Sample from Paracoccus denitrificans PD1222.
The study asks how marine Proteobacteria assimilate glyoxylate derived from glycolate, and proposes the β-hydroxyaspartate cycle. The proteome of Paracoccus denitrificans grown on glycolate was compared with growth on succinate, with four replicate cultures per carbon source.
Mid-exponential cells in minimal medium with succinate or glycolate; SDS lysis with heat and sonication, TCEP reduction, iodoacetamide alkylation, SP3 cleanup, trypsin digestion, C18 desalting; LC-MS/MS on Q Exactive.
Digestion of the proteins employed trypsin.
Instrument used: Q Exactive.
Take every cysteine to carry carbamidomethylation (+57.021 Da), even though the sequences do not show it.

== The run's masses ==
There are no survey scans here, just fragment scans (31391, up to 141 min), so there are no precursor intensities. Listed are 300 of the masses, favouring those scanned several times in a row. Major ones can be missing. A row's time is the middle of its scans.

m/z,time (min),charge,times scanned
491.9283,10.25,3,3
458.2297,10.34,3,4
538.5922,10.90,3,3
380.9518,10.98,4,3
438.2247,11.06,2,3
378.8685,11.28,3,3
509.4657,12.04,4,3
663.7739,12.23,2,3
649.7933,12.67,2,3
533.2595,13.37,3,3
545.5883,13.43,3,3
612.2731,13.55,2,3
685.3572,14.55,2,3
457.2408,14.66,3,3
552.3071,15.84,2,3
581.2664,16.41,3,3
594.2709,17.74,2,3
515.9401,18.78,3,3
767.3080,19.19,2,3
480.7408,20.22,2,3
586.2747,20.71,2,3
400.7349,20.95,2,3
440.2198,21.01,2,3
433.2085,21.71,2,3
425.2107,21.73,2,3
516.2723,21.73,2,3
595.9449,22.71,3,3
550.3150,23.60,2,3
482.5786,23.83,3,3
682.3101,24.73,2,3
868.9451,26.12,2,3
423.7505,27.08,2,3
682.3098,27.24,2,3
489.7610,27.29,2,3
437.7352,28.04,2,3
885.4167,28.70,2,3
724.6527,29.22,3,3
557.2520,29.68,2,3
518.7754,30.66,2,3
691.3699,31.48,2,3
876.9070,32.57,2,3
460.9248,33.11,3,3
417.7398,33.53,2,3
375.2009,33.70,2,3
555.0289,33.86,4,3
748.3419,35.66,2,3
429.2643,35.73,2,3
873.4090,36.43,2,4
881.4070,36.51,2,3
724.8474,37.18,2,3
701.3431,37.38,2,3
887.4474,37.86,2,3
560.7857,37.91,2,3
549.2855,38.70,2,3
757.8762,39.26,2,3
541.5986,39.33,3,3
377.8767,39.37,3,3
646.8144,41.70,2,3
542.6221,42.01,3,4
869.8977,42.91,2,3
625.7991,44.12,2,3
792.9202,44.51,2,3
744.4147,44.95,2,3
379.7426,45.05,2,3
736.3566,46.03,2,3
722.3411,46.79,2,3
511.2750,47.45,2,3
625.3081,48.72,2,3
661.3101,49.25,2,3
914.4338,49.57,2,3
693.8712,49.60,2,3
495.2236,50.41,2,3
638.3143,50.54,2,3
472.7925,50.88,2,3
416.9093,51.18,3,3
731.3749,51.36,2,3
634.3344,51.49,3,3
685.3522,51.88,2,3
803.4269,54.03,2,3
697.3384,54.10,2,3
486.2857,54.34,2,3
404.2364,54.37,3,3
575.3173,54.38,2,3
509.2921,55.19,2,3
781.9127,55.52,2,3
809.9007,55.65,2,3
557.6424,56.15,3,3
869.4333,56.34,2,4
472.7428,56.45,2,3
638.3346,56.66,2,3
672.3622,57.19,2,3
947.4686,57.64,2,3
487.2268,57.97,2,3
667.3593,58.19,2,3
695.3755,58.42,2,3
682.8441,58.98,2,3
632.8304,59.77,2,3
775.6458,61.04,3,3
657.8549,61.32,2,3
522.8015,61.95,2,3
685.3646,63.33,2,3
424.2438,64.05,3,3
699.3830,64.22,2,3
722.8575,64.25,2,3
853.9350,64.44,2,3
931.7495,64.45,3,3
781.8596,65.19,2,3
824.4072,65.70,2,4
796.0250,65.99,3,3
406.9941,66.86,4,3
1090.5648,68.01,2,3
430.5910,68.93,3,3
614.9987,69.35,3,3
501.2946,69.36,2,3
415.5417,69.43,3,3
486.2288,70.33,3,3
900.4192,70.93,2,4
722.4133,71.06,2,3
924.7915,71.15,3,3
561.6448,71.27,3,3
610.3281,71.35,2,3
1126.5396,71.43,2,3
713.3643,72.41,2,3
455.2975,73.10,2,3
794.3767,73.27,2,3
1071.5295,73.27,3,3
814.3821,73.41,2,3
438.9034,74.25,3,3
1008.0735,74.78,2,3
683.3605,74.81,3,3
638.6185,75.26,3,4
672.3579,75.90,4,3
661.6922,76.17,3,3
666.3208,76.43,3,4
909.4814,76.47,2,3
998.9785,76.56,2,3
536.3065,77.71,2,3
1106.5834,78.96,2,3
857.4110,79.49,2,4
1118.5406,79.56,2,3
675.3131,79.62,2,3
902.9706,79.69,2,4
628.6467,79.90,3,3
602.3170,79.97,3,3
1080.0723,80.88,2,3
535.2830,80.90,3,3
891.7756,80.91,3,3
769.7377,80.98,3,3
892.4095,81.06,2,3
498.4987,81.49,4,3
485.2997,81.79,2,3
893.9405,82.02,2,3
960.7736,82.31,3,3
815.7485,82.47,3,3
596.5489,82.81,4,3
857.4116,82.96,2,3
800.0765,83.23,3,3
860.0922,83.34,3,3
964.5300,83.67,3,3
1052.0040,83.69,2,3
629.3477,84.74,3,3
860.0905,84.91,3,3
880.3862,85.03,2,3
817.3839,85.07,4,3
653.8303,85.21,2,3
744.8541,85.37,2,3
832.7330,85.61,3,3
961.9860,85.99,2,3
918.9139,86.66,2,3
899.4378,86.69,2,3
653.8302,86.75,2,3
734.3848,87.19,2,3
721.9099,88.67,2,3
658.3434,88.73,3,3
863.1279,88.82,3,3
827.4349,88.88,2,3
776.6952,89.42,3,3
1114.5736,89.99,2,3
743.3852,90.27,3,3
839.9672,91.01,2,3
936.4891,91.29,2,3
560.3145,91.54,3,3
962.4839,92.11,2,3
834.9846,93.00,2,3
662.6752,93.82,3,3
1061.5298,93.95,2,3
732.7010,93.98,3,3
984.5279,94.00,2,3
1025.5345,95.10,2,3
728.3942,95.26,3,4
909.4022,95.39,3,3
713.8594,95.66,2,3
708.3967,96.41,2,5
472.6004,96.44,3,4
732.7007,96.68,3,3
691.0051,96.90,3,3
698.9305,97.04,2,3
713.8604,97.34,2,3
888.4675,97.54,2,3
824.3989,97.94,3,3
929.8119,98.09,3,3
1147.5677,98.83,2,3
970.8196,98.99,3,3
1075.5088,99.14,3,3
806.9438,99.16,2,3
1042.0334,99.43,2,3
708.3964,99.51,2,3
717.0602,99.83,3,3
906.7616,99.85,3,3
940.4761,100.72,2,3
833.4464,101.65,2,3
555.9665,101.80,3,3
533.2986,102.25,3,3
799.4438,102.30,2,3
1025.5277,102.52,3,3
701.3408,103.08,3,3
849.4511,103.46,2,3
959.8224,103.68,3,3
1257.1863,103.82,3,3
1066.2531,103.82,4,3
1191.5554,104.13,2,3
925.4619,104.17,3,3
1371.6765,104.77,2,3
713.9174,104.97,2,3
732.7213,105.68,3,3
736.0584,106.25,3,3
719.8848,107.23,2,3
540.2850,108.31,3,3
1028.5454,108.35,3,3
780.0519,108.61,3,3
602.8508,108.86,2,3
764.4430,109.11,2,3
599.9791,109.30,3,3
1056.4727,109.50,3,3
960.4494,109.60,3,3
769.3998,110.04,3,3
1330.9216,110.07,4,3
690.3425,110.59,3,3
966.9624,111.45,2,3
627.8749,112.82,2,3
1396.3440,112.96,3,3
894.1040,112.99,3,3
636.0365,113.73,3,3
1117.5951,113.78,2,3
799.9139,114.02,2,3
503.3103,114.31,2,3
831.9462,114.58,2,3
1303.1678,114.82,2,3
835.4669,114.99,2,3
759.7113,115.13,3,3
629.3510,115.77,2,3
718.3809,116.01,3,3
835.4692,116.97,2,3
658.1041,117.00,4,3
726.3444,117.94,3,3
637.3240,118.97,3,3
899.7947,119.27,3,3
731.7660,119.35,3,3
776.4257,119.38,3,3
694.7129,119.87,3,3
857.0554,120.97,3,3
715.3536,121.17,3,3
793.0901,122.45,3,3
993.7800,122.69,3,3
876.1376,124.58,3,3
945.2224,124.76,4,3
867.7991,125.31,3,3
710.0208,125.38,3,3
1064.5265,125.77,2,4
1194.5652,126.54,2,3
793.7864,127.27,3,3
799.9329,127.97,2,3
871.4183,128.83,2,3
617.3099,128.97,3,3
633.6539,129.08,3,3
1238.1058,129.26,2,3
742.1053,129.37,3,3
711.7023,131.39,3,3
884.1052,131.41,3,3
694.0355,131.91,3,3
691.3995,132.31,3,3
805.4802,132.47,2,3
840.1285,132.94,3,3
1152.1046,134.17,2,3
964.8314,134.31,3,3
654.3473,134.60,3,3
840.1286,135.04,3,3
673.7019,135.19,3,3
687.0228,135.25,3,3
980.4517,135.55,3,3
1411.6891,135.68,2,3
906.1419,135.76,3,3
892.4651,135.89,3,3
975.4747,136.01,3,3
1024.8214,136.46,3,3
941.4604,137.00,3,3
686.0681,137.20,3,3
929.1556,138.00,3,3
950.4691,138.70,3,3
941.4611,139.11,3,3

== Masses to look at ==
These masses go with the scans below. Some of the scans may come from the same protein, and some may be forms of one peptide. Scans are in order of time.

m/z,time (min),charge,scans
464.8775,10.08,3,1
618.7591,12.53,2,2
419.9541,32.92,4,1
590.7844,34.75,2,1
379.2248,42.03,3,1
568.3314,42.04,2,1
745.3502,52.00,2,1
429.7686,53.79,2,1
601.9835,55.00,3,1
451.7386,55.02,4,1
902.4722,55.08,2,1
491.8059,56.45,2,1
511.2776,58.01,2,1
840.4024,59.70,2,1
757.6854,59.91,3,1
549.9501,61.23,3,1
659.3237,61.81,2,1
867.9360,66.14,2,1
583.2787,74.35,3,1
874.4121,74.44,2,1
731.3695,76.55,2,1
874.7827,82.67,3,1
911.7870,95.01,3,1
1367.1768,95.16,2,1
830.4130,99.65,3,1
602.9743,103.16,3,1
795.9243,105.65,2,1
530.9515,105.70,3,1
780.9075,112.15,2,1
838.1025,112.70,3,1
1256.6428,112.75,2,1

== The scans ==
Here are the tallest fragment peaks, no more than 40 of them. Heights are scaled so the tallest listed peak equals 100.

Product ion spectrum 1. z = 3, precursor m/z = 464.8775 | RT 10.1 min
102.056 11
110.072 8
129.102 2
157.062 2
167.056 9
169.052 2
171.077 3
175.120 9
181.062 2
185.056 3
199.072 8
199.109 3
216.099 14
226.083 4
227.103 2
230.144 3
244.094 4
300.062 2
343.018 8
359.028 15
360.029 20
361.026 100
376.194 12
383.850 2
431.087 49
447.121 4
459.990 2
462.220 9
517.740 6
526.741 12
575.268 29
Peptide matches:
* NEPEGDYEQRR [confident, 99%]
Annotation:
m/z 575.268: y9++
m/z 216.099: a2
m/z 526.741: y8++
m/z 376.194: y5++
m/z 102.056: immonium E
m/z 462.220: y7++
m/z 175.120: y1
m/z 517.740: y8-H2O++
m/z 244.094: b2
m/z 226.083: b2-H2O
m/z 230.144: y3++
m/z 383.850: y9+++

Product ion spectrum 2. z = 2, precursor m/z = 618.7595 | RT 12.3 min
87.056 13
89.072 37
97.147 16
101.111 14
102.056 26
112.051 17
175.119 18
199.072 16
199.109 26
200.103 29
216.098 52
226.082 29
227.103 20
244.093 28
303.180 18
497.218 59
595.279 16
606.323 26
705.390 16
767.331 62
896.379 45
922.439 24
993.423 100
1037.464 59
Compared with scan 1, this peptide measures about 156.11 Da lighter. The peaks in common include that scan's b2 and y1. Moved by the same mass, divided by the ion's charge: that scan's y9++ to 497.218 (y8++ here).
Peptide matches:
* NEPEGDYEQR [confident, 99%]
Annotation:
m/z 993.423: y8
m/z 767.331: y6
m/z 497.218: y8++
m/z 216.098: a2
m/z 896.379: y7
m/z 226.082: b2-H2O
m/z 244.093: b2
m/z 102.056: immonium E
m/z 199.109: internal EP-CO
m/z 227.103: internal EP
m/z 303.180: y2
m/z 175.119: y1
m/z 595.279: y4
m/z 87.056: a1
Likely co-fragmented peptide: AQDGCVTATASR, charge 2, m/z 618.79; its peaks: b2 200.103, y6 606.323, y7 705.390, y9 922.439, y10 1037.464

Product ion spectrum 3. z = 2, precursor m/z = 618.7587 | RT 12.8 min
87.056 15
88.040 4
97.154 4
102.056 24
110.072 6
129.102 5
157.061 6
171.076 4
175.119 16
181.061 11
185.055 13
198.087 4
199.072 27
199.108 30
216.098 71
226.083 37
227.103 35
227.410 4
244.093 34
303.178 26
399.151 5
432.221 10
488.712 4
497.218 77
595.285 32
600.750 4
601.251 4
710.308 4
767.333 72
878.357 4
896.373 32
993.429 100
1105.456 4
The same precursor as scan 2. The peaks in common include that scan's b2, y1, y2, y4, y6, y7, y8 and y8++.
Peptide matches:
* NEPEGDYEQR [confident, 99%]
Annotation:
m/z 993.429: y8
m/z 497.218: y8++
m/z 767.333: y6
m/z 216.098: a2
m/z 226.083: b2-H2O
m/z 227.103: internal EP
m/z 244.093: b2
m/z 595.285: y4
m/z 896.373: y7
m/z 199.108: internal EP-CO
m/z 303.178: y2
m/z 102.056: immonium E
m/z 175.119: y1
m/z 87.056: a1
m/z 432.221: y3
m/z 399.151: internal PEGD
m/z 710.308: y5
m/z 878.357: y7-H2O
m/z 88.040: immonium D

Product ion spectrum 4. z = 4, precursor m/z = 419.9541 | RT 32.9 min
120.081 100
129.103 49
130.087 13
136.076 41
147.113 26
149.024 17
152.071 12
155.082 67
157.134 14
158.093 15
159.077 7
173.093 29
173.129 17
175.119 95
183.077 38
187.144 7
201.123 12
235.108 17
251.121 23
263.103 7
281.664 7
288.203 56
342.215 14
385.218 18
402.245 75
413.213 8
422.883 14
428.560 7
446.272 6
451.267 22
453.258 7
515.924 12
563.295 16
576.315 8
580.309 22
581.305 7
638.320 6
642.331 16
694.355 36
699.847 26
Peptide matches:
* MFDARPQHNEYLR [confident, 99%]
Annotation:
m/z 120.081: immonium F
m/z 175.119: y1
m/z 288.203: y2
m/z 136.076: immonium Y
m/z 694.355: y5
m/z 699.847: y11++
m/z 251.121: a2
m/z 580.309: y4
m/z 451.267: y3
m/z 235.108: internal FD-CO
m/z 642.331: y10++
m/z 158.093: y1-NH3
m/z 515.924: y12+++
m/z 263.103: internal FD
m/z 428.560: y10+++
m/z 453.258: internal ARPQ

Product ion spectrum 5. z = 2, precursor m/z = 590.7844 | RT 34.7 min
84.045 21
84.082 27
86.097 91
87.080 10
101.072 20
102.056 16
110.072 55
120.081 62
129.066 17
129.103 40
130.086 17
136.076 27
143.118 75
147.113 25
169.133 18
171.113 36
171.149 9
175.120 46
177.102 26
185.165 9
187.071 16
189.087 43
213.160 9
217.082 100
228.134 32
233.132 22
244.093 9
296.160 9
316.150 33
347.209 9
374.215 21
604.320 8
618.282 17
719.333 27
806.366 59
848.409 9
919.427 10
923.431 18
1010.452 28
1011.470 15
Peptide matches:
* GLGFSTEDQAR [confident, 99%]
Annotation:
m/z 86.097: immonium L/I
m/z 143.118: a2
m/z 120.081: immonium F
m/z 806.366: y7
m/z 175.120: y1
m/z 189.087: internal ST
m/z 171.113: b2
m/z 228.134: b3
m/z 1010.452: y9
m/z 719.333: y6
m/z 84.045: immonium E-H2O
m/z 374.215: y3
m/z 101.072: immonium Q
m/z 618.282: y5
m/z 102.056: immonium E
m/z 244.093: internal DQ

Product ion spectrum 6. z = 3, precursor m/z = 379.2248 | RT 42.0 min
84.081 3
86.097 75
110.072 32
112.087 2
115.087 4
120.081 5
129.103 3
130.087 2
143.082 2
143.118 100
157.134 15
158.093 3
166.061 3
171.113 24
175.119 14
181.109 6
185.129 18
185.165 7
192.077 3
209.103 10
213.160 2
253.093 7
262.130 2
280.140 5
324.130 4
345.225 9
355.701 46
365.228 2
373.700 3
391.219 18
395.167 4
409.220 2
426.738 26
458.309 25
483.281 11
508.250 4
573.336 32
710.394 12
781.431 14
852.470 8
Peptide matches:
* AVIAAHDIGLR [confident, 99%]
Annotation:
m/z 143.118: a2
m/z 86.097: immonium L/I
m/z 355.701: y6++
m/z 573.336: y5
m/z 110.072: immonium H
m/z 426.738: y8++
m/z 458.309: y4
m/z 171.113: b2
m/z 391.219: y7++
m/z 185.129: internal IA
m/z 157.134: internal IA-CO
m/z 175.119: y1
m/z 781.431: y7
m/z 710.394: y6
m/z 483.281: y9++
m/z 209.103: internal AH
m/z 345.225: y3
m/z 852.470: y8
m/z 253.093: internal HD
m/z 185.165: internal VI-CO
m/z 181.109: internal AH-CO
m/z 280.140: internal AAH
m/z 115.087: internal AA-CO
m/z 324.130: internal AHD
m/z 395.167: internal AAHD
m/z 158.093: y1-NH3
m/z 213.160: internal VI
m/z 143.082: internal AA
m/z 112.087: immonium R-NH3

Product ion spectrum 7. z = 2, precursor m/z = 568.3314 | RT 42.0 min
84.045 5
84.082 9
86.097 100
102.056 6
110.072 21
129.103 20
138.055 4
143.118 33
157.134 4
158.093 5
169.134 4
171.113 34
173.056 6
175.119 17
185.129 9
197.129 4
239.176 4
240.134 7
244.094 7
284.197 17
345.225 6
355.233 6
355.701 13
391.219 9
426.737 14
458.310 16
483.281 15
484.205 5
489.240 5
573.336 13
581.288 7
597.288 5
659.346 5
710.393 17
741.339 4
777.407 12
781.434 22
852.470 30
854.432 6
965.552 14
Same neutral mass as scan 6, at another charge and at about the same time. Shared peaks include that scan's y5, y6, y6++, y7, y7++, y8, y8++ and y9++.
Peptide matches:
* AVIAAHDIGLR [confident, 99%]
Annotation:
m/z 86.097: immonium L/I
m/z 171.113: b2
m/z 143.118: a2
m/z 852.470: y8
m/z 781.434: y7
m/z 110.072: immonium H
m/z 284.197: b3
m/z 710.393: y6
m/z 175.119: y1
m/z 458.310: y4
m/z 483.281: y9++
m/z 965.552: y9
m/z 426.737: y8++
m/z 355.701: y6++
m/z 573.336: y5
m/z 185.129: internal IA
m/z 391.219: y7++
m/z 355.233: b4
m/z 345.225: y3
m/z 158.093: y1-NH3
m/z 157.134: internal IA-CO

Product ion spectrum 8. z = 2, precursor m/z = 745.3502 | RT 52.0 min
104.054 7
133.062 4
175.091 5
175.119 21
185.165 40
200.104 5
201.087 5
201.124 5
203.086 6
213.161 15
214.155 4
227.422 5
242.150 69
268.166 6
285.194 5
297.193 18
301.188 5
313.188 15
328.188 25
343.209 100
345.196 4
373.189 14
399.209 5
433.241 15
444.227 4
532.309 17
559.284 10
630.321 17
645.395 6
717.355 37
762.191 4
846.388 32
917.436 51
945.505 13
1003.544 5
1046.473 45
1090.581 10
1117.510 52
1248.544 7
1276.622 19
Peptide matches:
* AGLMAEAESATDPAR [confident, 99%]
Annotation:
m/z 343.209: y3
m/z 242.150: b3
m/z 1117.510: y11
m/z 917.436: y9
m/z 1046.473: y10
m/z 717.355: y7
m/z 846.388: y8
m/z 175.119: y1
m/z 630.321: y6
m/z 373.189: b4
m/z 559.284: y5
m/z 104.054: immonium M
m/z 1248.544: y12
m/z 203.086: internal MA
m/z 175.091: internal MA-CO
m/z 201.087: internal AE
m/z 444.227: b5
m/z 345.196: a4
m/z 214.155: a3
Likely co-fragmented peptide: VLDASTQEIVNTAK, charge 2, m/z 744.90; its peaks: b2 213.161, b3 328.188, y4 433.241, y5 532.309, y6 645.395, y9 1003.544

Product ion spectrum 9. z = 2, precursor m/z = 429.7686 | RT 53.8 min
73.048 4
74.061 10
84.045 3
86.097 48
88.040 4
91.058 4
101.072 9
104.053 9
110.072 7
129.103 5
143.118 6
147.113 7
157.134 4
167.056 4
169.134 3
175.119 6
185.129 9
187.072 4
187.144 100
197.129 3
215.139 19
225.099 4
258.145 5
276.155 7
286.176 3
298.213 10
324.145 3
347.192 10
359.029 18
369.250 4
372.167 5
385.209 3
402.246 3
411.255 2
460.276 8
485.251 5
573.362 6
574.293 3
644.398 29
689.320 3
Peptide matches:
* TLALLAEK [confident, 99%]
Annotation:
m/z 187.144: a2
m/z 86.097: immonium L/I
m/z 644.398: y6
m/z 215.139: b2
m/z 298.213: internal LAL
m/z 347.192: y3
m/z 74.061: a1
m/z 185.129: internal LA
m/z 460.276: y4
m/z 147.113: y1
m/z 276.155: y2
m/z 573.362: y5
m/z 129.103: y1-H2O
m/z 258.145: y2-H2O
m/z 157.134: internal LA-CO
m/z 369.250: internal ALLA
m/z 286.176: b3
m/z 84.045: immonium E-H2O
m/z 197.129: b2-H2O
Likely co-fragmented peptide: HSFLLDGDNIR, charge 3, m/z 429.55; its peaks: y1 175.119, b2 225.099, b3 372.167, y3 402.246, b4 485.251, y5 574.293, y6 689.320

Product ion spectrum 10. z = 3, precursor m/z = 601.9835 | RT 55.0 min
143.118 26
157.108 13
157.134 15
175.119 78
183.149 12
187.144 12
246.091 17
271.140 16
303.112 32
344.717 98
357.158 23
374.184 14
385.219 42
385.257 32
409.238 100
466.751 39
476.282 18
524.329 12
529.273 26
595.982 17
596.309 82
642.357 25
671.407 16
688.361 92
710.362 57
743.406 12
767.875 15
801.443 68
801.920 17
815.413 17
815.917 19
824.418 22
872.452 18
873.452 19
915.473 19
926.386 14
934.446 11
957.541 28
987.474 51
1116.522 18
Peptide matches:
* RLDGSLTEDEFRPLR [confident, 99%]
Annotation:
m/z 409.238: y6++
m/z 344.717: y5++
m/z 596.309: precursor-NH3+++
m/z 175.119: y1
m/z 710.362: y12++
m/z 987.474: b9
m/z 385.219: b3
m/z 466.751: y7++
m/z 385.257: y3
m/z 529.273: b5
m/z 642.357: b6
m/z 824.418: y14++
m/z 915.473: y7-NH3
m/z 873.452: b8 isotope
m/z 815.917: y14-NH3++
m/z 872.452: b8
m/z 1116.522: b10
m/z 815.413: b14++
m/z 595.982: precursor-H2O+++
m/z 671.407: y5-NH3
m/z 767.875: y13++
m/z 157.108: y1-H2O
m/z 743.406: b7
m/z 524.329: y4-NH3

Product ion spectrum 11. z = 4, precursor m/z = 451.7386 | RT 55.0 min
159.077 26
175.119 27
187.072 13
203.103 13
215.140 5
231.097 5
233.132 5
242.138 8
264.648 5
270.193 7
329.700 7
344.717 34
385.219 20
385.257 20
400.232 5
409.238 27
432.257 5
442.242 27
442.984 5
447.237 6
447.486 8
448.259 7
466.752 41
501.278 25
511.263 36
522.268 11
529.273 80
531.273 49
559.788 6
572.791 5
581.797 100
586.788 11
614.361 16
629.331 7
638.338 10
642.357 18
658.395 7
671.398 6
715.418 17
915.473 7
Same neutral mass as scan 10, at another charge and at about the same time. Recurring here: that scan's b3, b5, b6, y1, y3, y5++, y6++ and y7++.
Peptide matches:
* RLDGSLTEDEFRPLR [confident, 99%]
Annotation:
m/z 581.797: y9++
m/z 529.273: b5
m/z 531.273: y8++
m/z 466.752: y7++
m/z 511.263: b5-H2O
m/z 344.717: y5++
m/z 175.119: y1
m/z 442.242: b4
m/z 409.238: y6++
m/z 501.278: a5
m/z 385.219: b3
m/z 385.257: y3
m/z 642.357: b6
m/z 614.361: a6
m/z 203.103: internal TE-CO
m/z 522.268: y8-H2O++
m/z 638.338: y10++
m/z 447.486: precursor-NH3++++
m/z 915.473: y7-NH3
m/z 270.193: b2
m/z 629.331: y10-H2O++
m/z 671.398: y5-NH3
m/z 447.237: precursor-H2O++++
m/z 400.232: y6-H2O++
m/z 572.791: y9-H2O++
m/z 231.097: internal TE
m/z 215.140: internal LT

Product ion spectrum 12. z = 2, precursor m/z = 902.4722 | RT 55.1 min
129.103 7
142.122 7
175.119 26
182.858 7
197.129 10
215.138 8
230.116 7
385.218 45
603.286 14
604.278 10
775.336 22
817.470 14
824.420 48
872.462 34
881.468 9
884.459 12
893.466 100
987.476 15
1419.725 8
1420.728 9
Same neutral mass as scan 10, at another charge and at about the same time. Shared peaks include that scan's b3, b9, y1 and y14++.
Peptide matches:
* RLDGSLTEDEFRPLR [fairly confident, 90%]
Annotation:
m/z 893.466: precursor-H2O++
m/z 824.420: y14++
m/z 385.218: b3
m/z 175.119: y1
m/z 987.476: b9
m/z 817.470: y6
m/z 197.129: internal LT-H2O
m/z 1420.728: y12 isotope
m/z 1419.725: y12
m/z 215.138: internal LT

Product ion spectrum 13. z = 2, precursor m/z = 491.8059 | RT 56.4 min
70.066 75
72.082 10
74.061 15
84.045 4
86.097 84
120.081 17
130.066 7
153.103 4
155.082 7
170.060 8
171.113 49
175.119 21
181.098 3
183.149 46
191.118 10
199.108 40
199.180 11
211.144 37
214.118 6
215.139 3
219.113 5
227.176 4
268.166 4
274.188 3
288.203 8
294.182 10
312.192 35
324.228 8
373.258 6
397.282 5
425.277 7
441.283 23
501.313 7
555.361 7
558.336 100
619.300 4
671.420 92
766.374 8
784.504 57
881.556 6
Peptide matches:
* TPLLGQVVR [confident, 99%]
Annotation:
m/z 558.336: y5
m/z 671.420: y6
m/z 86.097: immonium L/I
m/z 70.066: immonium P
m/z 784.504: y7
m/z 171.113: a2
m/z 183.149: internal PL-CO
m/z 199.108: b2
m/z 211.144: internal PL
m/z 312.192: b3
m/z 441.283: y8++
m/z 175.119: y1
m/z 74.061: a1
m/z 199.180: internal LL-CO
m/z 294.182: b3-H2O
m/z 72.082: immonium V
m/z 324.228: internal PLL
m/z 501.313: y4
m/z 425.277: b4
m/z 881.556: y8
m/z 373.258: y3
m/z 397.282: a4
m/z 84.045: immonium Q-NH3
m/z 227.176: internal LL
m/z 274.188: y2
m/z 181.098: b2-H2O

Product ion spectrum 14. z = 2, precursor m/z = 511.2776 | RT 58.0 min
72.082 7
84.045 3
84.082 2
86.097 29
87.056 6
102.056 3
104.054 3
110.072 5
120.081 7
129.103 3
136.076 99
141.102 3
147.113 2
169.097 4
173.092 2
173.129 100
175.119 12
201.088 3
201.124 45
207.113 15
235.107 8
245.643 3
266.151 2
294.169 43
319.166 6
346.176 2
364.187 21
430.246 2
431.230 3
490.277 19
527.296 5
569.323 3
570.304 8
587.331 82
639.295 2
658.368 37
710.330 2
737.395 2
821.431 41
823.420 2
Peptide matches:
* SLYAPPAFR [confident, 99%]
Annotation:
m/z 173.129: a2
m/z 136.076: immonium Y
m/z 587.331: y5
m/z 201.124: b2
m/z 294.169: y5++
m/z 821.431: y7
m/z 658.368: y6
m/z 86.097: immonium L/I
m/z 364.187: b3
m/z 490.277: y4
m/z 207.113: internal YA-CO
m/z 175.119: y1
m/z 570.304: y5-NH3
m/z 235.107: internal YA
m/z 120.081: immonium F
m/z 169.097: internal AP
m/z 245.643: y4++
m/z 141.102: internal AP-CO
m/z 346.176: b3-H2O
m/z 266.151: internal APP

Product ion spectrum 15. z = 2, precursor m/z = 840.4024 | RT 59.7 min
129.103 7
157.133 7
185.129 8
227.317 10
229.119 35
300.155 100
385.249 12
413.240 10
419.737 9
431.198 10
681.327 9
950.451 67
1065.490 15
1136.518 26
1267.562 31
Peptide matches:
* LDAIMADPATYGDAQK [fairly confident, 90%]
Annotation:
m/z 300.155: b3
m/z 950.451: y9
m/z 229.119: b2
m/z 1267.562: y12
m/z 1136.518: y11
m/z 1065.490: y10
m/z 413.240: b4
m/z 431.198: internal DAIM
m/z 681.327: y6
m/z 185.129: internal AI
m/z 129.103: y1-H2O
m/z 157.133: internal AI-CO

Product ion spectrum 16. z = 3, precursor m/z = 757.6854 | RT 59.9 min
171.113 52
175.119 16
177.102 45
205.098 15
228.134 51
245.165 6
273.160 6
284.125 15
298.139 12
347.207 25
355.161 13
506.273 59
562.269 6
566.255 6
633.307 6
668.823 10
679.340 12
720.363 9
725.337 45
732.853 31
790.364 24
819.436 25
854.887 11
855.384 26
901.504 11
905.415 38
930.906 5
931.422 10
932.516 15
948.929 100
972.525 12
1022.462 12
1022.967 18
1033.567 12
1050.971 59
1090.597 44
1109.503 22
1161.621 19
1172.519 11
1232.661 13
Relative to scan 5, this peptide measures about 1090.48 Da heavier. Recurring here: scan 5's b2, b3 and y1.
Peptide matches:
* GLGFSTEDQARPTADYSGGWR [confident, 99%]
Annotation:
m/z 948.929: y17++
m/z 1050.971: y19++
m/z 171.113: b2
m/z 228.134: b3
m/z 177.102: internal GF-CO
m/z 725.337: y6
m/z 905.415: y16++
m/z 732.853: y13++
m/z 790.364: y14++
m/z 1109.503: y10
m/z 1022.967: y18++ isotope
m/z 175.119: y1
m/z 205.098: internal GF
m/z 1022.462: y18++
m/z 854.887: y15++
m/z 668.823: y12++
m/z 633.307: y11++
m/z 562.269: y5

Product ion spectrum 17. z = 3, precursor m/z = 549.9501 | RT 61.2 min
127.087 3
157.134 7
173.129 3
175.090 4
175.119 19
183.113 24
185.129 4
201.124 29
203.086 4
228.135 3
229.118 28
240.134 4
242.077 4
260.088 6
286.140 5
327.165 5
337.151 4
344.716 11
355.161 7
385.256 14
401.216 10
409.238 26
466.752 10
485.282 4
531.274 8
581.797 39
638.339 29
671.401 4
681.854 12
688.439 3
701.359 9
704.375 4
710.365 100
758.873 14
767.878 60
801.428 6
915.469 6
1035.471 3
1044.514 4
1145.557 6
Relative to scan 11, the neutral mass is about 156.10 Da lighter. The peaks in common include scan 11's y1, y3, y5++, y6++, y7++, y8++, y9++ and y10++. Moved by the same mass: that scan's b3 to 229.118 (b2 here), b4 to 286.140 (b3 here).
Peptide matches:
* LDGSLTEDEFRPLR [confident, 99%]
Annotation:
m/z 710.365: y12++
m/z 767.878: y13++
m/z 581.797: y9++
m/z 201.124: a2
m/z 638.339: y10++
m/z 229.118: b2
m/z 409.238: y6++
m/z 175.119: y1
m/z 385.256: y3
m/z 758.873: y13-H2O++
m/z 681.854: y11++
m/z 344.716: y5++
m/z 466.752: y7++
m/z 701.359: y12-H2O++
m/z 531.274: y8++
m/z 355.161: b4-H2O
m/z 915.469: y7-NH3
m/z 260.088: internal DGS
m/z 1145.557: y9-NH3
m/z 286.140: b3
m/z 1044.514: y8-NH3
m/z 242.077: internal DGS-H2O
m/z 671.401: y5-NH3

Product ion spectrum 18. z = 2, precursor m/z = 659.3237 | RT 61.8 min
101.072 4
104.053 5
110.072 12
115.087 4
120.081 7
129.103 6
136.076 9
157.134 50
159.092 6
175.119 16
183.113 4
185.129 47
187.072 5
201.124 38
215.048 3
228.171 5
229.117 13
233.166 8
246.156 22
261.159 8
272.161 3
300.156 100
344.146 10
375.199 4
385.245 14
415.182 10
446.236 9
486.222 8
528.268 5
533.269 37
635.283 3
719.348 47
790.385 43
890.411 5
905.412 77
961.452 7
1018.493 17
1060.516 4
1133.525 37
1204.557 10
Peptide matches:
* LADIDAWSAEAR [confident, 99%]
Annotation:
m/z 300.156: b3
m/z 905.412: y8
m/z 157.134: a2
m/z 185.129: b2
m/z 719.348: y6
m/z 790.385: y7
m/z 201.124: internal DI-CO
m/z 1133.525: y10
m/z 533.269: y5
m/z 246.156: y2
m/z 1018.493: y9
m/z 175.119: y1
m/z 229.117: internal DI
m/z 344.146: internal DID
m/z 1204.557: y11
m/z 415.182: internal ADID
m/z 446.236: y4
m/z 159.092: immonium W
m/z 187.072: internal AD
m/z 528.268: b5
m/z 375.199: y3
m/z 272.161: a3

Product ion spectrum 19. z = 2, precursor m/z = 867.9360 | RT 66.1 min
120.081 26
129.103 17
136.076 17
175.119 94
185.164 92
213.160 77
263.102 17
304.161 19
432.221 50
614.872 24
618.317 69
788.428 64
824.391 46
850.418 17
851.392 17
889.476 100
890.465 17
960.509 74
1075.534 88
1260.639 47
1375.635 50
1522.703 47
Peptide matches:
* VLFDGQDATGLSVQER [confident, 99%]
Annotation:
m/z 889.476: y8
m/z 175.119: y1
m/z 185.164: a2
m/z 1075.534: y10
m/z 213.160: b2
m/z 960.509: y9
m/z 618.317: y5
m/z 788.428: y7
m/z 432.221: y3
m/z 1375.635: y13
m/z 1522.703: y14
m/z 1260.639: y12
m/z 120.081: immonium F
m/z 304.161: y2
m/z 263.102: internal FD

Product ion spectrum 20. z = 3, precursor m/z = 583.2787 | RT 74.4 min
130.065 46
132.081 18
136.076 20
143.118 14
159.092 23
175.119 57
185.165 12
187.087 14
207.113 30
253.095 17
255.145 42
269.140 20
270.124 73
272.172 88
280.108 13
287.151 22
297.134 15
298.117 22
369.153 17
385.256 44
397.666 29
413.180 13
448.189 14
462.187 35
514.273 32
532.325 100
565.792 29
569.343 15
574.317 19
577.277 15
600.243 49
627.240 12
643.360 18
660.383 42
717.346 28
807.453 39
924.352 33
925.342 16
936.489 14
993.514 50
Peptide matches:
* QWSTDHGEFQFLPR [confident, 99%]
Annotation:
m/z 532.325: y4
m/z 272.172: y2
m/z 175.119: y1
m/z 993.514: y8
m/z 600.243: b5-H2O
m/z 385.256: y3
m/z 660.383: y5
m/z 255.145: y2-NH3
m/z 807.453: y6
m/z 462.187: b8-H2O++
m/z 924.352: b8-NH3
m/z 565.792: y9++
m/z 397.666: b7-H2O++
m/z 717.346: y12++
m/z 159.092: immonium W
m/z 298.117: b2-NH3
m/z 287.151: a2
m/z 643.360: y5-NH3
m/z 253.095: internal DH
m/z 369.153: b6-H2O++
m/z 297.134: b2-H2O
m/z 577.277: precursor-H2O+++
m/z 936.489: y7

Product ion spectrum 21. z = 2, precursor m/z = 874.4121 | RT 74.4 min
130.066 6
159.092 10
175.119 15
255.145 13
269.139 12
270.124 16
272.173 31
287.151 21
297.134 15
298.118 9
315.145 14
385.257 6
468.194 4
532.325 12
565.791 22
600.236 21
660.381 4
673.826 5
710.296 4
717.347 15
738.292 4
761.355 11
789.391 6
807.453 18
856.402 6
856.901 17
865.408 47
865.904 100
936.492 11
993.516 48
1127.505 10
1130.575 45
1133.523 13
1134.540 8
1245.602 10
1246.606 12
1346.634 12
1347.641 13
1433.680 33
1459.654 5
The same neutral mass as scan 20, in a different charge state and at about the same time. Recurring here: scan 20's y3, y4, y5, y6, y7, y8, y9++ and y12++.
Peptide matches:
* QWSTDHGEFQFLPR [confident, 99%]
Annotation:
m/z 865.904: precursor-NH3++
m/z 993.516: y8
m/z 865.408: precursor-H2O++
m/z 1130.575: y9
m/z 1433.680: y12
m/z 272.173: y2
m/z 565.791: y9++
m/z 287.151: a2
m/z 600.236: b5-H2O
m/z 807.453: y6
m/z 175.119: y1
m/z 297.134: b2-H2O
m/z 717.347: y12++
m/z 315.145: b2
m/z 255.145: y2-NH3
m/z 532.325: y4
m/z 1246.606: y10 isotope
m/z 936.492: y7
m/z 1245.602: y10
m/z 159.092: immonium W
m/z 298.118: b2-NH3
m/z 385.257: y3
m/z 673.826: y11++
m/z 738.292: b6-NH3
m/z 660.381: y5

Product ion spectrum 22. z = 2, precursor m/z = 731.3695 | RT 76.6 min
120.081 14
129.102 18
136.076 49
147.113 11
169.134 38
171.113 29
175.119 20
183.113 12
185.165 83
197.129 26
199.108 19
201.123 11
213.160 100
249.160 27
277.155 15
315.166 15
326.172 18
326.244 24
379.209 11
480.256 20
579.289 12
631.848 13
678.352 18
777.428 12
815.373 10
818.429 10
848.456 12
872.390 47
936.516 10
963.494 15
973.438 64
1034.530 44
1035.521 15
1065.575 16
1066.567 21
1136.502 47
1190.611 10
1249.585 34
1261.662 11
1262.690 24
Peptide matches:
* LVLYTGGYDSFAR [confident, 99%]
Annotation:
m/z 213.160: b2
m/z 185.165: a2
m/z 973.438: y9
m/z 136.076: immonium Y
m/z 1136.502: y10
m/z 872.390: y8
m/z 1249.585: y11
m/z 249.160: internal LY-CO
m/z 326.244: b3
m/z 175.119: y1
m/z 480.256: y4
m/z 277.155: internal LY
m/z 120.081: immonium F
m/z 815.373: y7

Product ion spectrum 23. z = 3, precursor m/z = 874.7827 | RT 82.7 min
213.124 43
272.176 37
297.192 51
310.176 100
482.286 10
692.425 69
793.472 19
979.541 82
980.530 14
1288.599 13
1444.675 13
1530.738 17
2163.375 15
Peptide matches:
* IGYFAQHQVDELELGETPIAHVR [fairly confident, 90%]
Annotation:
m/z 979.541: y9
m/z 692.425: y6
m/z 793.472: y7
m/z 1530.738: b13
m/z 1288.599: b11
m/z 482.286: y4

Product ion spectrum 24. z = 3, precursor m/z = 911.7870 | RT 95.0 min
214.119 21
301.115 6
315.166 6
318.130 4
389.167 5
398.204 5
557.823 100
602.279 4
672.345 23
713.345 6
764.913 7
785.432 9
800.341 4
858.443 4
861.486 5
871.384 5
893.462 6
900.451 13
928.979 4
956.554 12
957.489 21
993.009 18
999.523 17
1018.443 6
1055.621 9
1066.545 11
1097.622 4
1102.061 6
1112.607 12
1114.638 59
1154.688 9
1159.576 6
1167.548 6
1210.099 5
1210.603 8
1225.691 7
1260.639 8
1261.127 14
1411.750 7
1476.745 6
Peptide matches:
* NVTTDAFAGAAADEVADPRPYAELLR [fairly confident, 90%]
Annotation:
m/z 557.823: y9++
m/z 1114.638: y9
m/z 214.119: b2
m/z 957.489: y18++
m/z 993.009: y19++
m/z 1066.545: y20++
m/z 1210.603: y23++ isotope
m/z 764.913: y13++
m/z 315.166: b3
m/z 893.462: y16++
m/z 1102.061: y21++
m/z 1159.576: y22++
m/z 389.167: internal TTDA
m/z 1210.099: y23++
m/z 861.486: y7
m/z 398.204: b4-H2O
m/z 602.279: b6
m/z 928.979: y17++
m/z 318.130: internal TTD

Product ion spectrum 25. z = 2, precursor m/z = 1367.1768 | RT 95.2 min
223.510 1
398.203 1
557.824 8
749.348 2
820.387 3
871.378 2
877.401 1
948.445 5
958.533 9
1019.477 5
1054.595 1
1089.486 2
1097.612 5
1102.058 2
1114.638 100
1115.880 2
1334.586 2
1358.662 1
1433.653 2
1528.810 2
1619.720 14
Peptide matches:
* NVTTDAFAGAAADEVADPRPYAELLR [fairly confident, 90%]
Annotation:
m/z 1114.638: y9
m/z 1619.720: b17
m/z 1019.477: b11
m/z 1097.612: y9-NH3
m/z 948.445: b10
m/z 820.387: b8
m/z 1334.586: b14
m/z 1102.058: y21++
m/z 1433.653: b15
m/z 749.348: b7
m/z 1528.810: y13
m/z 1358.662: precursor-NH3++
m/z 877.401: b9
m/z 398.203: b4-H2O

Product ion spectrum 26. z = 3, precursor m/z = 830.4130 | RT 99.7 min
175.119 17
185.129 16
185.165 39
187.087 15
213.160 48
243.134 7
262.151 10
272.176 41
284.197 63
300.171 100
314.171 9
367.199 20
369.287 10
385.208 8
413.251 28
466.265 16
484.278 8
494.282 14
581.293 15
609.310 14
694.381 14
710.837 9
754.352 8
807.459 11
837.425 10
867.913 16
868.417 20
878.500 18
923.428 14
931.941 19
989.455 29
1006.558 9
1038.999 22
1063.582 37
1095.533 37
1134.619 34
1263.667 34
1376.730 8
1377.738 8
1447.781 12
Peptide matches:
* LWLVDQGAVSPWQGDLDDYRR [confident, 99%]
Annotation:
m/z 300.171: b2
m/z 272.176: a2
m/z 1095.533: y19++
m/z 989.455: y17++
m/z 413.251: b3
m/z 1038.999: y18++
m/z 868.417: y15++ isotope
m/z 931.941: y16++
m/z 175.119: y1
m/z 867.913: y15++
m/z 923.428: y16-NH3++
m/z 494.282: y3
m/z 609.310: y4
m/z 837.425: y6
m/z 710.837: y11++
m/z 754.352: y12++
Likely co-fragmented peptide: VIAIEAGQAIIDVGYK, charge 2, m/z 830.47; its peaks: b2 213.160, b3 284.197, y3 367.199, y4 466.265, y5 581.293, y6 694.381, y7 807.459, y8 878.500, y9 1006.558, y10 1063.582, y11 1134.619, y14 1447.781

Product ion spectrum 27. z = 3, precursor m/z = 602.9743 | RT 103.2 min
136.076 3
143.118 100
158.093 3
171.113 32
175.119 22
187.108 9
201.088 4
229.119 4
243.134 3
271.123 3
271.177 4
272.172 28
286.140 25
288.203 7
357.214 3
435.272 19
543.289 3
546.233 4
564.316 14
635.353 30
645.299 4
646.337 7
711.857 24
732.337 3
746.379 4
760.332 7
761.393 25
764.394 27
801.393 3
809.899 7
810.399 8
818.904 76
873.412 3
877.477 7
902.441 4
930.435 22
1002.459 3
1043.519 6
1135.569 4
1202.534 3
Peptide matches:
* GLDVMREEIEAEFLR [confident, 99%]
Annotation:
m/z 143.118: a2
m/z 818.904: y13++
m/z 171.113: b2
m/z 635.353: y5
m/z 764.394: y6
m/z 761.393: y12++
m/z 286.140: b3
m/z 711.857: y11++
m/z 930.435: b8
m/z 175.119: y1
m/z 435.272: y3
m/z 564.316: y4
m/z 810.399: y13-NH3++
m/z 877.477: y7
m/z 288.203: y2
m/z 646.337: y10++
m/z 809.899: y13-H2O++
m/z 1043.519: b9
m/z 1135.569: y9
m/z 902.441: a8
m/z 271.177: y2-NH3
m/z 201.088: internal EA
m/z 546.233: internal MREE
m/z 229.119: internal LD
m/z 746.379: y6-H2O
m/z 158.093: y1-NH3
m/z 243.134: internal EI
m/z 801.393: b7

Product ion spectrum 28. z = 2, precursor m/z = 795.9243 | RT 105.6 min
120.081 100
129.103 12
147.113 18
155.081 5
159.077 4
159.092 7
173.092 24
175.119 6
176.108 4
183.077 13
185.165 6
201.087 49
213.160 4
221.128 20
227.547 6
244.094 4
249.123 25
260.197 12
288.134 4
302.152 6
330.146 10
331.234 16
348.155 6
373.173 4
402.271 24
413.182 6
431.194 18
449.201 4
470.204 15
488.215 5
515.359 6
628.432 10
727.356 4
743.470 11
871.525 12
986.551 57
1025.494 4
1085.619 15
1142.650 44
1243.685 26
Peptide matches:
* EAFTGVDQDLLAALK [confident, 99%]
Annotation:
m/z 120.081: immonium F
m/z 986.551: y9
m/z 201.087: b2
m/z 1142.650: y11
m/z 1243.685: y12
m/z 249.123: internal FT
m/z 402.271: y4
m/z 173.092: a2
m/z 221.128: internal FT-CO
m/z 147.113: y1
m/z 431.194: b4-H2O
m/z 331.234: y3
m/z 1085.619: y10
m/z 183.077: b2-H2O
m/z 871.525: y8
m/z 129.103: y1-H2O
m/z 260.197: y2
m/z 743.470: y7
m/z 330.146: b3-H2O
m/z 628.432: y6
m/z 348.155: b3
m/z 515.359: y5
m/z 488.215: b5-H2O
m/z 449.201: b4
m/z 159.077: internal TG
m/z 373.173: internal TGVD
m/z 244.094: internal DQ

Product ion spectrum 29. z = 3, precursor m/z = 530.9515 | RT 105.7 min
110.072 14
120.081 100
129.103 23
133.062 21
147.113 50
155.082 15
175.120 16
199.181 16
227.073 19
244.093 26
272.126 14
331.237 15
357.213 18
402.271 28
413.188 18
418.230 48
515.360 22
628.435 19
Same neutral mass as scan 28, in a different charge state and at about the same time. Recurring here: scan 28's y1, y3, y4, y5 and y6.
Peptide matches:
* EAFTGVDQDLLAALK [fairly confident, 90%]
Annotation:
m/z 120.081: immonium F
m/z 147.113: y1
m/z 402.271: y4
m/z 244.093: internal DQ
m/z 129.103: y1-H2O
m/z 515.360: y5
m/z 628.435: y6
m/z 331.237: y3
m/z 272.126: internal GVD

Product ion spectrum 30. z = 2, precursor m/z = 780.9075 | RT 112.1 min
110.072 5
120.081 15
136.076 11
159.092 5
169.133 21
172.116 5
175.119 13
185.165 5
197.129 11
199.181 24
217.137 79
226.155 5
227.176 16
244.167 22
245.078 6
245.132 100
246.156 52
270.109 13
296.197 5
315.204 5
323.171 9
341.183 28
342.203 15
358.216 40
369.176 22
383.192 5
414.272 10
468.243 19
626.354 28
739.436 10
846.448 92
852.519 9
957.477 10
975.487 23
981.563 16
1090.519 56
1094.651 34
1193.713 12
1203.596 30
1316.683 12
Peptide matches:
* MLLLDEPFGALDAR [confident, 99%]
Annotation:
m/z 245.132: b2
m/z 846.448: y8
m/z 217.137: a2
m/z 1090.519: y10
m/z 246.156: y2
m/z 358.216: b3
m/z 1203.596: y11
m/z 199.181: internal LL-CO
m/z 975.487: y9
m/z 227.176: internal LL
m/z 342.203: internal LLD
m/z 120.081: immonium F
m/z 175.119: y1
m/z 1316.683: y12
m/z 957.477: y9-H2O
m/z 245.078: internal DE
Likely co-fragmented peptide: DGPVVIELLPDVAPK, charge 2, m/z 781.45; its peaks: y2 244.167, b3 270.109, y3 315.204, b4 369.176, y4 414.272, b5 468.243, y6 626.354, y7 739.436, y8 852.519, y9 981.563, y10 1094.651, y11 1193.713

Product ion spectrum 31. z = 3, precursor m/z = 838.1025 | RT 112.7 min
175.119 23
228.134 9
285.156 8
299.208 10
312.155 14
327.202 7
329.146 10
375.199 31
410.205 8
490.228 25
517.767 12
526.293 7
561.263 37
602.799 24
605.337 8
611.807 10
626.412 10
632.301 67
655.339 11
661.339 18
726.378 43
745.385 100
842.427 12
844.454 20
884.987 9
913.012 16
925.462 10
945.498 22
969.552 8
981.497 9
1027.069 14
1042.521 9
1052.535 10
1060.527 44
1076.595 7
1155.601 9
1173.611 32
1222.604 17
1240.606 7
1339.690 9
Peptide matches:
* IGGVAQEAPGTATSVLDTVLAADAER [confident, 99%]
Annotation:
m/z 745.385: y7
m/z 632.301: y6
m/z 1060.527: y10
m/z 726.378: b8
m/z 561.263: y5
m/z 1173.611: y11
m/z 375.199: y3
m/z 490.228: y4
m/z 175.119: y1
m/z 945.498: y9
m/z 844.454: y8
m/z 1222.604: b14-H2O
m/z 655.339: b7
m/z 1052.535: b12
m/z 299.208: a4
m/z 329.146: internal AQE
m/z 1042.521: y10-H2O
m/z 228.134: b3
m/z 1155.601: y11-H2O
m/z 1339.690: b15
m/z 981.497: b11
m/z 285.156: internal GGVA
m/z 327.202: b4
m/z 526.293: b6
m/z 1240.606: b14

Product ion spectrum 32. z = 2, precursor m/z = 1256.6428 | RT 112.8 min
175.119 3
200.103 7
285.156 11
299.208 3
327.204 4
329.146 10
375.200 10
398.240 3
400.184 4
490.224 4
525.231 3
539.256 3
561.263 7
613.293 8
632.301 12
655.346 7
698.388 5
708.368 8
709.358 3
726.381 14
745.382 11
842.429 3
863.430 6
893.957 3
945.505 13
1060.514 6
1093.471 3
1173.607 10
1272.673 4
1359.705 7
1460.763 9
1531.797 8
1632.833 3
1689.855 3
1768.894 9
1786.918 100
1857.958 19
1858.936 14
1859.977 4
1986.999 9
The same neutral mass as scan 31, in a different charge state and at about the same time. Shared peaks include scan 31's y3, y4, y5, y6, y7, y9, y10 and y11.
Peptide matches:
* IGGVAQEAPGTATSVLDTVLAADAER [confident, 99%]
Annotation:
m/z 1786.918: y18
m/z 1857.958: y19
m/z 726.381: b8
m/z 945.505: y9
m/z 632.301: y6
m/z 285.156: internal GGVA
m/z 745.382: y7
m/z 329.146: internal AQE
m/z 1173.607: y11
m/z 375.200: y3
m/z 1768.894: y18-H2O
m/z 1986.999: y20
m/z 1460.763: y14
m/z 1531.797: y15
m/z 708.368: b8-H2O
m/z 561.263: y5
m/z 1359.705: y13
m/z 655.346: b7
m/z 200.103: internal AQ
m/z 863.430: b10-NH3
m/z 1060.514: y10
m/z 698.388: a8
m/z 1272.673: y12
m/z 400.184: internal AQEA
m/z 327.204: b4
m/z 490.224: y4
m/z 175.119: y1
m/z 1689.855: y17
m/z 299.208: a4
m/z 398.240: b5
m/z 709.358: b8-NH3
m/z 893.957: y18++
m/z 1632.833: y16

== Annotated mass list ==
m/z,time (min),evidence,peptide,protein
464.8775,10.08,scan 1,NEPEGDYEQRR,"Nitrite/sulfite reductase, hemoprotein beta-component, ferrodoxin domain protein (A1AZS3)"
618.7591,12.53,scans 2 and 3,NEPEGDYEQR,"Nitrite/sulfite reductase, hemoprotein beta-component, ferrodoxin domain protein (A1AZS3)"
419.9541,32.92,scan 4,MFDARPQHNEYLR,"Nitrite/sulfite reductase, hemoprotein beta-component, ferrodoxin domain protein (A1AZS3)"
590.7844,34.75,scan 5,GLGFSTEDQAR,ABC transporter related protein (A1B2V0)
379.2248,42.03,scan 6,AVIAAHDIGLR,"Nitrite/sulfite reductase, hemoprotein beta-component, ferrodoxin domain protein (A1AZS3)"
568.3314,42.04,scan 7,AVIAAHDIGLR,"Nitrite/sulfite reductase, hemoprotein beta-component, ferrodoxin domain protein (A1AZS3)"
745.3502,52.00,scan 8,AGLMAEAESATDPAR,ABC transporter related protein (A1B2V0)
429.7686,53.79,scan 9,TLALLAEK,"Nitrite/sulfite reductase, hemoprotein beta-component, ferrodoxin domain protein (A1AZS3)"
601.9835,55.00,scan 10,RLDGSLTEDEFRPLR,"Nitrite/sulfite reductase, hemoprotein beta-component, ferrodoxin domain protein (A1AZS3)"
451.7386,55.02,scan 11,RLDGSLTEDEFRPLR,"Nitrite/sulfite reductase, hemoprotein beta-component, ferrodoxin domain protein (A1AZS3)"
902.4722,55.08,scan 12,RLDGSLTEDEFRPLR,"Nitrite/sulfite reductase, hemoprotein beta-component, ferrodoxin domain protein (A1AZS3)"
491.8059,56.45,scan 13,TPLLGQVVR,"Nitrite/sulfite reductase, hemoprotein beta-component, ferrodoxin domain protein (A1AZS3)"
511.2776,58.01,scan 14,SLYAPPAFR,"Nitrite/sulfite reductase, hemoprotein beta-component, ferrodoxin domain protein (A1AZS3)"
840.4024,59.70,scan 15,LDAIMADPATYGDAQK,ABC transporter related protein (A1B2V0)
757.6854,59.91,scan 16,GLGFSTEDQARPTADYSGGWR,ABC transporter related protein (A1B2V0)
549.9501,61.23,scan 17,LDGSLTEDEFRPLR,"Nitrite/sulfite reductase, hemoprotein beta-component, ferrodoxin domain protein (A1AZS3)"
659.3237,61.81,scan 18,LADIDAWSAEAR,ABC transporter related protein (A1B2V0)
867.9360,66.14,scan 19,VLFDGQDATGLSVQER,"Sulfate ABC transporter, ATPase subunit (A1BA61)"
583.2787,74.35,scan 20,QWSTDHGEFQFLPR,"Nitrite/sulfite reductase, hemoprotein beta-component, ferrodoxin domain protein (A1AZS3)"
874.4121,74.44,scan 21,QWSTDHGEFQFLPR,"Nitrite/sulfite reductase, hemoprotein beta-component, ferrodoxin domain protein (A1AZS3)"
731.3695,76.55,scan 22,LVLYTGGYDSFAR,ABC transporter related protein (A1B2V0)
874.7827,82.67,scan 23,IGYFAQHQVDELELGETPIAHVR,ABC transporter related protein (A1B2V0)
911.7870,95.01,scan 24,NVTTDAFAGAAADEVADPRPYAELLR,"Nitrite/sulfite reductase, hemoprotein beta-component, ferrodoxin domain protein (A1AZS3)"
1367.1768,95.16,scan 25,NVTTDAFAGAAADEVADPRPYAELLR,"Nitrite/sulfite reductase, hemoprotein beta-component, ferrodoxin domain protein (A1AZS3)"
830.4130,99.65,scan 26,LWLVDQGAVSPWQGDLDDYRR,ABC transporter related protein (A1B2V0)
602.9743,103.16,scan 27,GLDVMREEIEAEFLR,"Nitrite/sulfite reductase, hemoprotein beta-component, ferrodoxin domain protein (A1AZS3)"
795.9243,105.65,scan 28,EAFTGVDQDLLAALK,"Nitrite/sulfite reductase, hemoprotein beta-component, ferrodoxin domain protein (A1AZS3)"
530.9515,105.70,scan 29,EAFTGVDQDLLAALK,"Nitrite/sulfite reductase, hemoprotein beta-component, ferrodoxin domain protein (A1AZS3)"
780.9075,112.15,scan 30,MLLLDEPFGALDAR,"Sulfate ABC transporter, ATPase subunit (A1BA61)"
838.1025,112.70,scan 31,IGGVAQEAPGTATSVLDTVLAADAER,ABC transporter related protein (A1B2V0)
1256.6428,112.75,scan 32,IGGVAQEAPGTATSVLDTVLAADAER,ABC transporter related protein (A1B2V0)

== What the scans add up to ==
- Scans 1, 2, 3, 4, 6, 7, 9, 10, 11, 12, 13, 14, 17, 20, 21, 24, 25, 27, 28 and 29: 13 peptides of Nitrite/sulfite reductase, hemoprotein beta-component, ferrodoxin domain protein (Pden_0655, A1AZS3). These scans cover residues 1-13, 26-40, 70-77, 125-164, 178-188, 210-218, 259-273 and 276-310 of its 551 residues.
- Scans 5, 8, 15, 16, 18, 22, 23, 26, 31 and 32: 9 peptides of ABC transporter related protein (Pden_1747, A1B2V0). These scans cover residues 66-106, 114-125, 132-152, 221-233, 374-396, 494-514 and 565-580 of its 615 residues.
- Scans 19 and 30: 2 peptides of Sulfate ABC transporter, ATPase subunit (Pden_4341, A1BA61). These scans cover residues 59-74 and 157-170 of its 239 residues.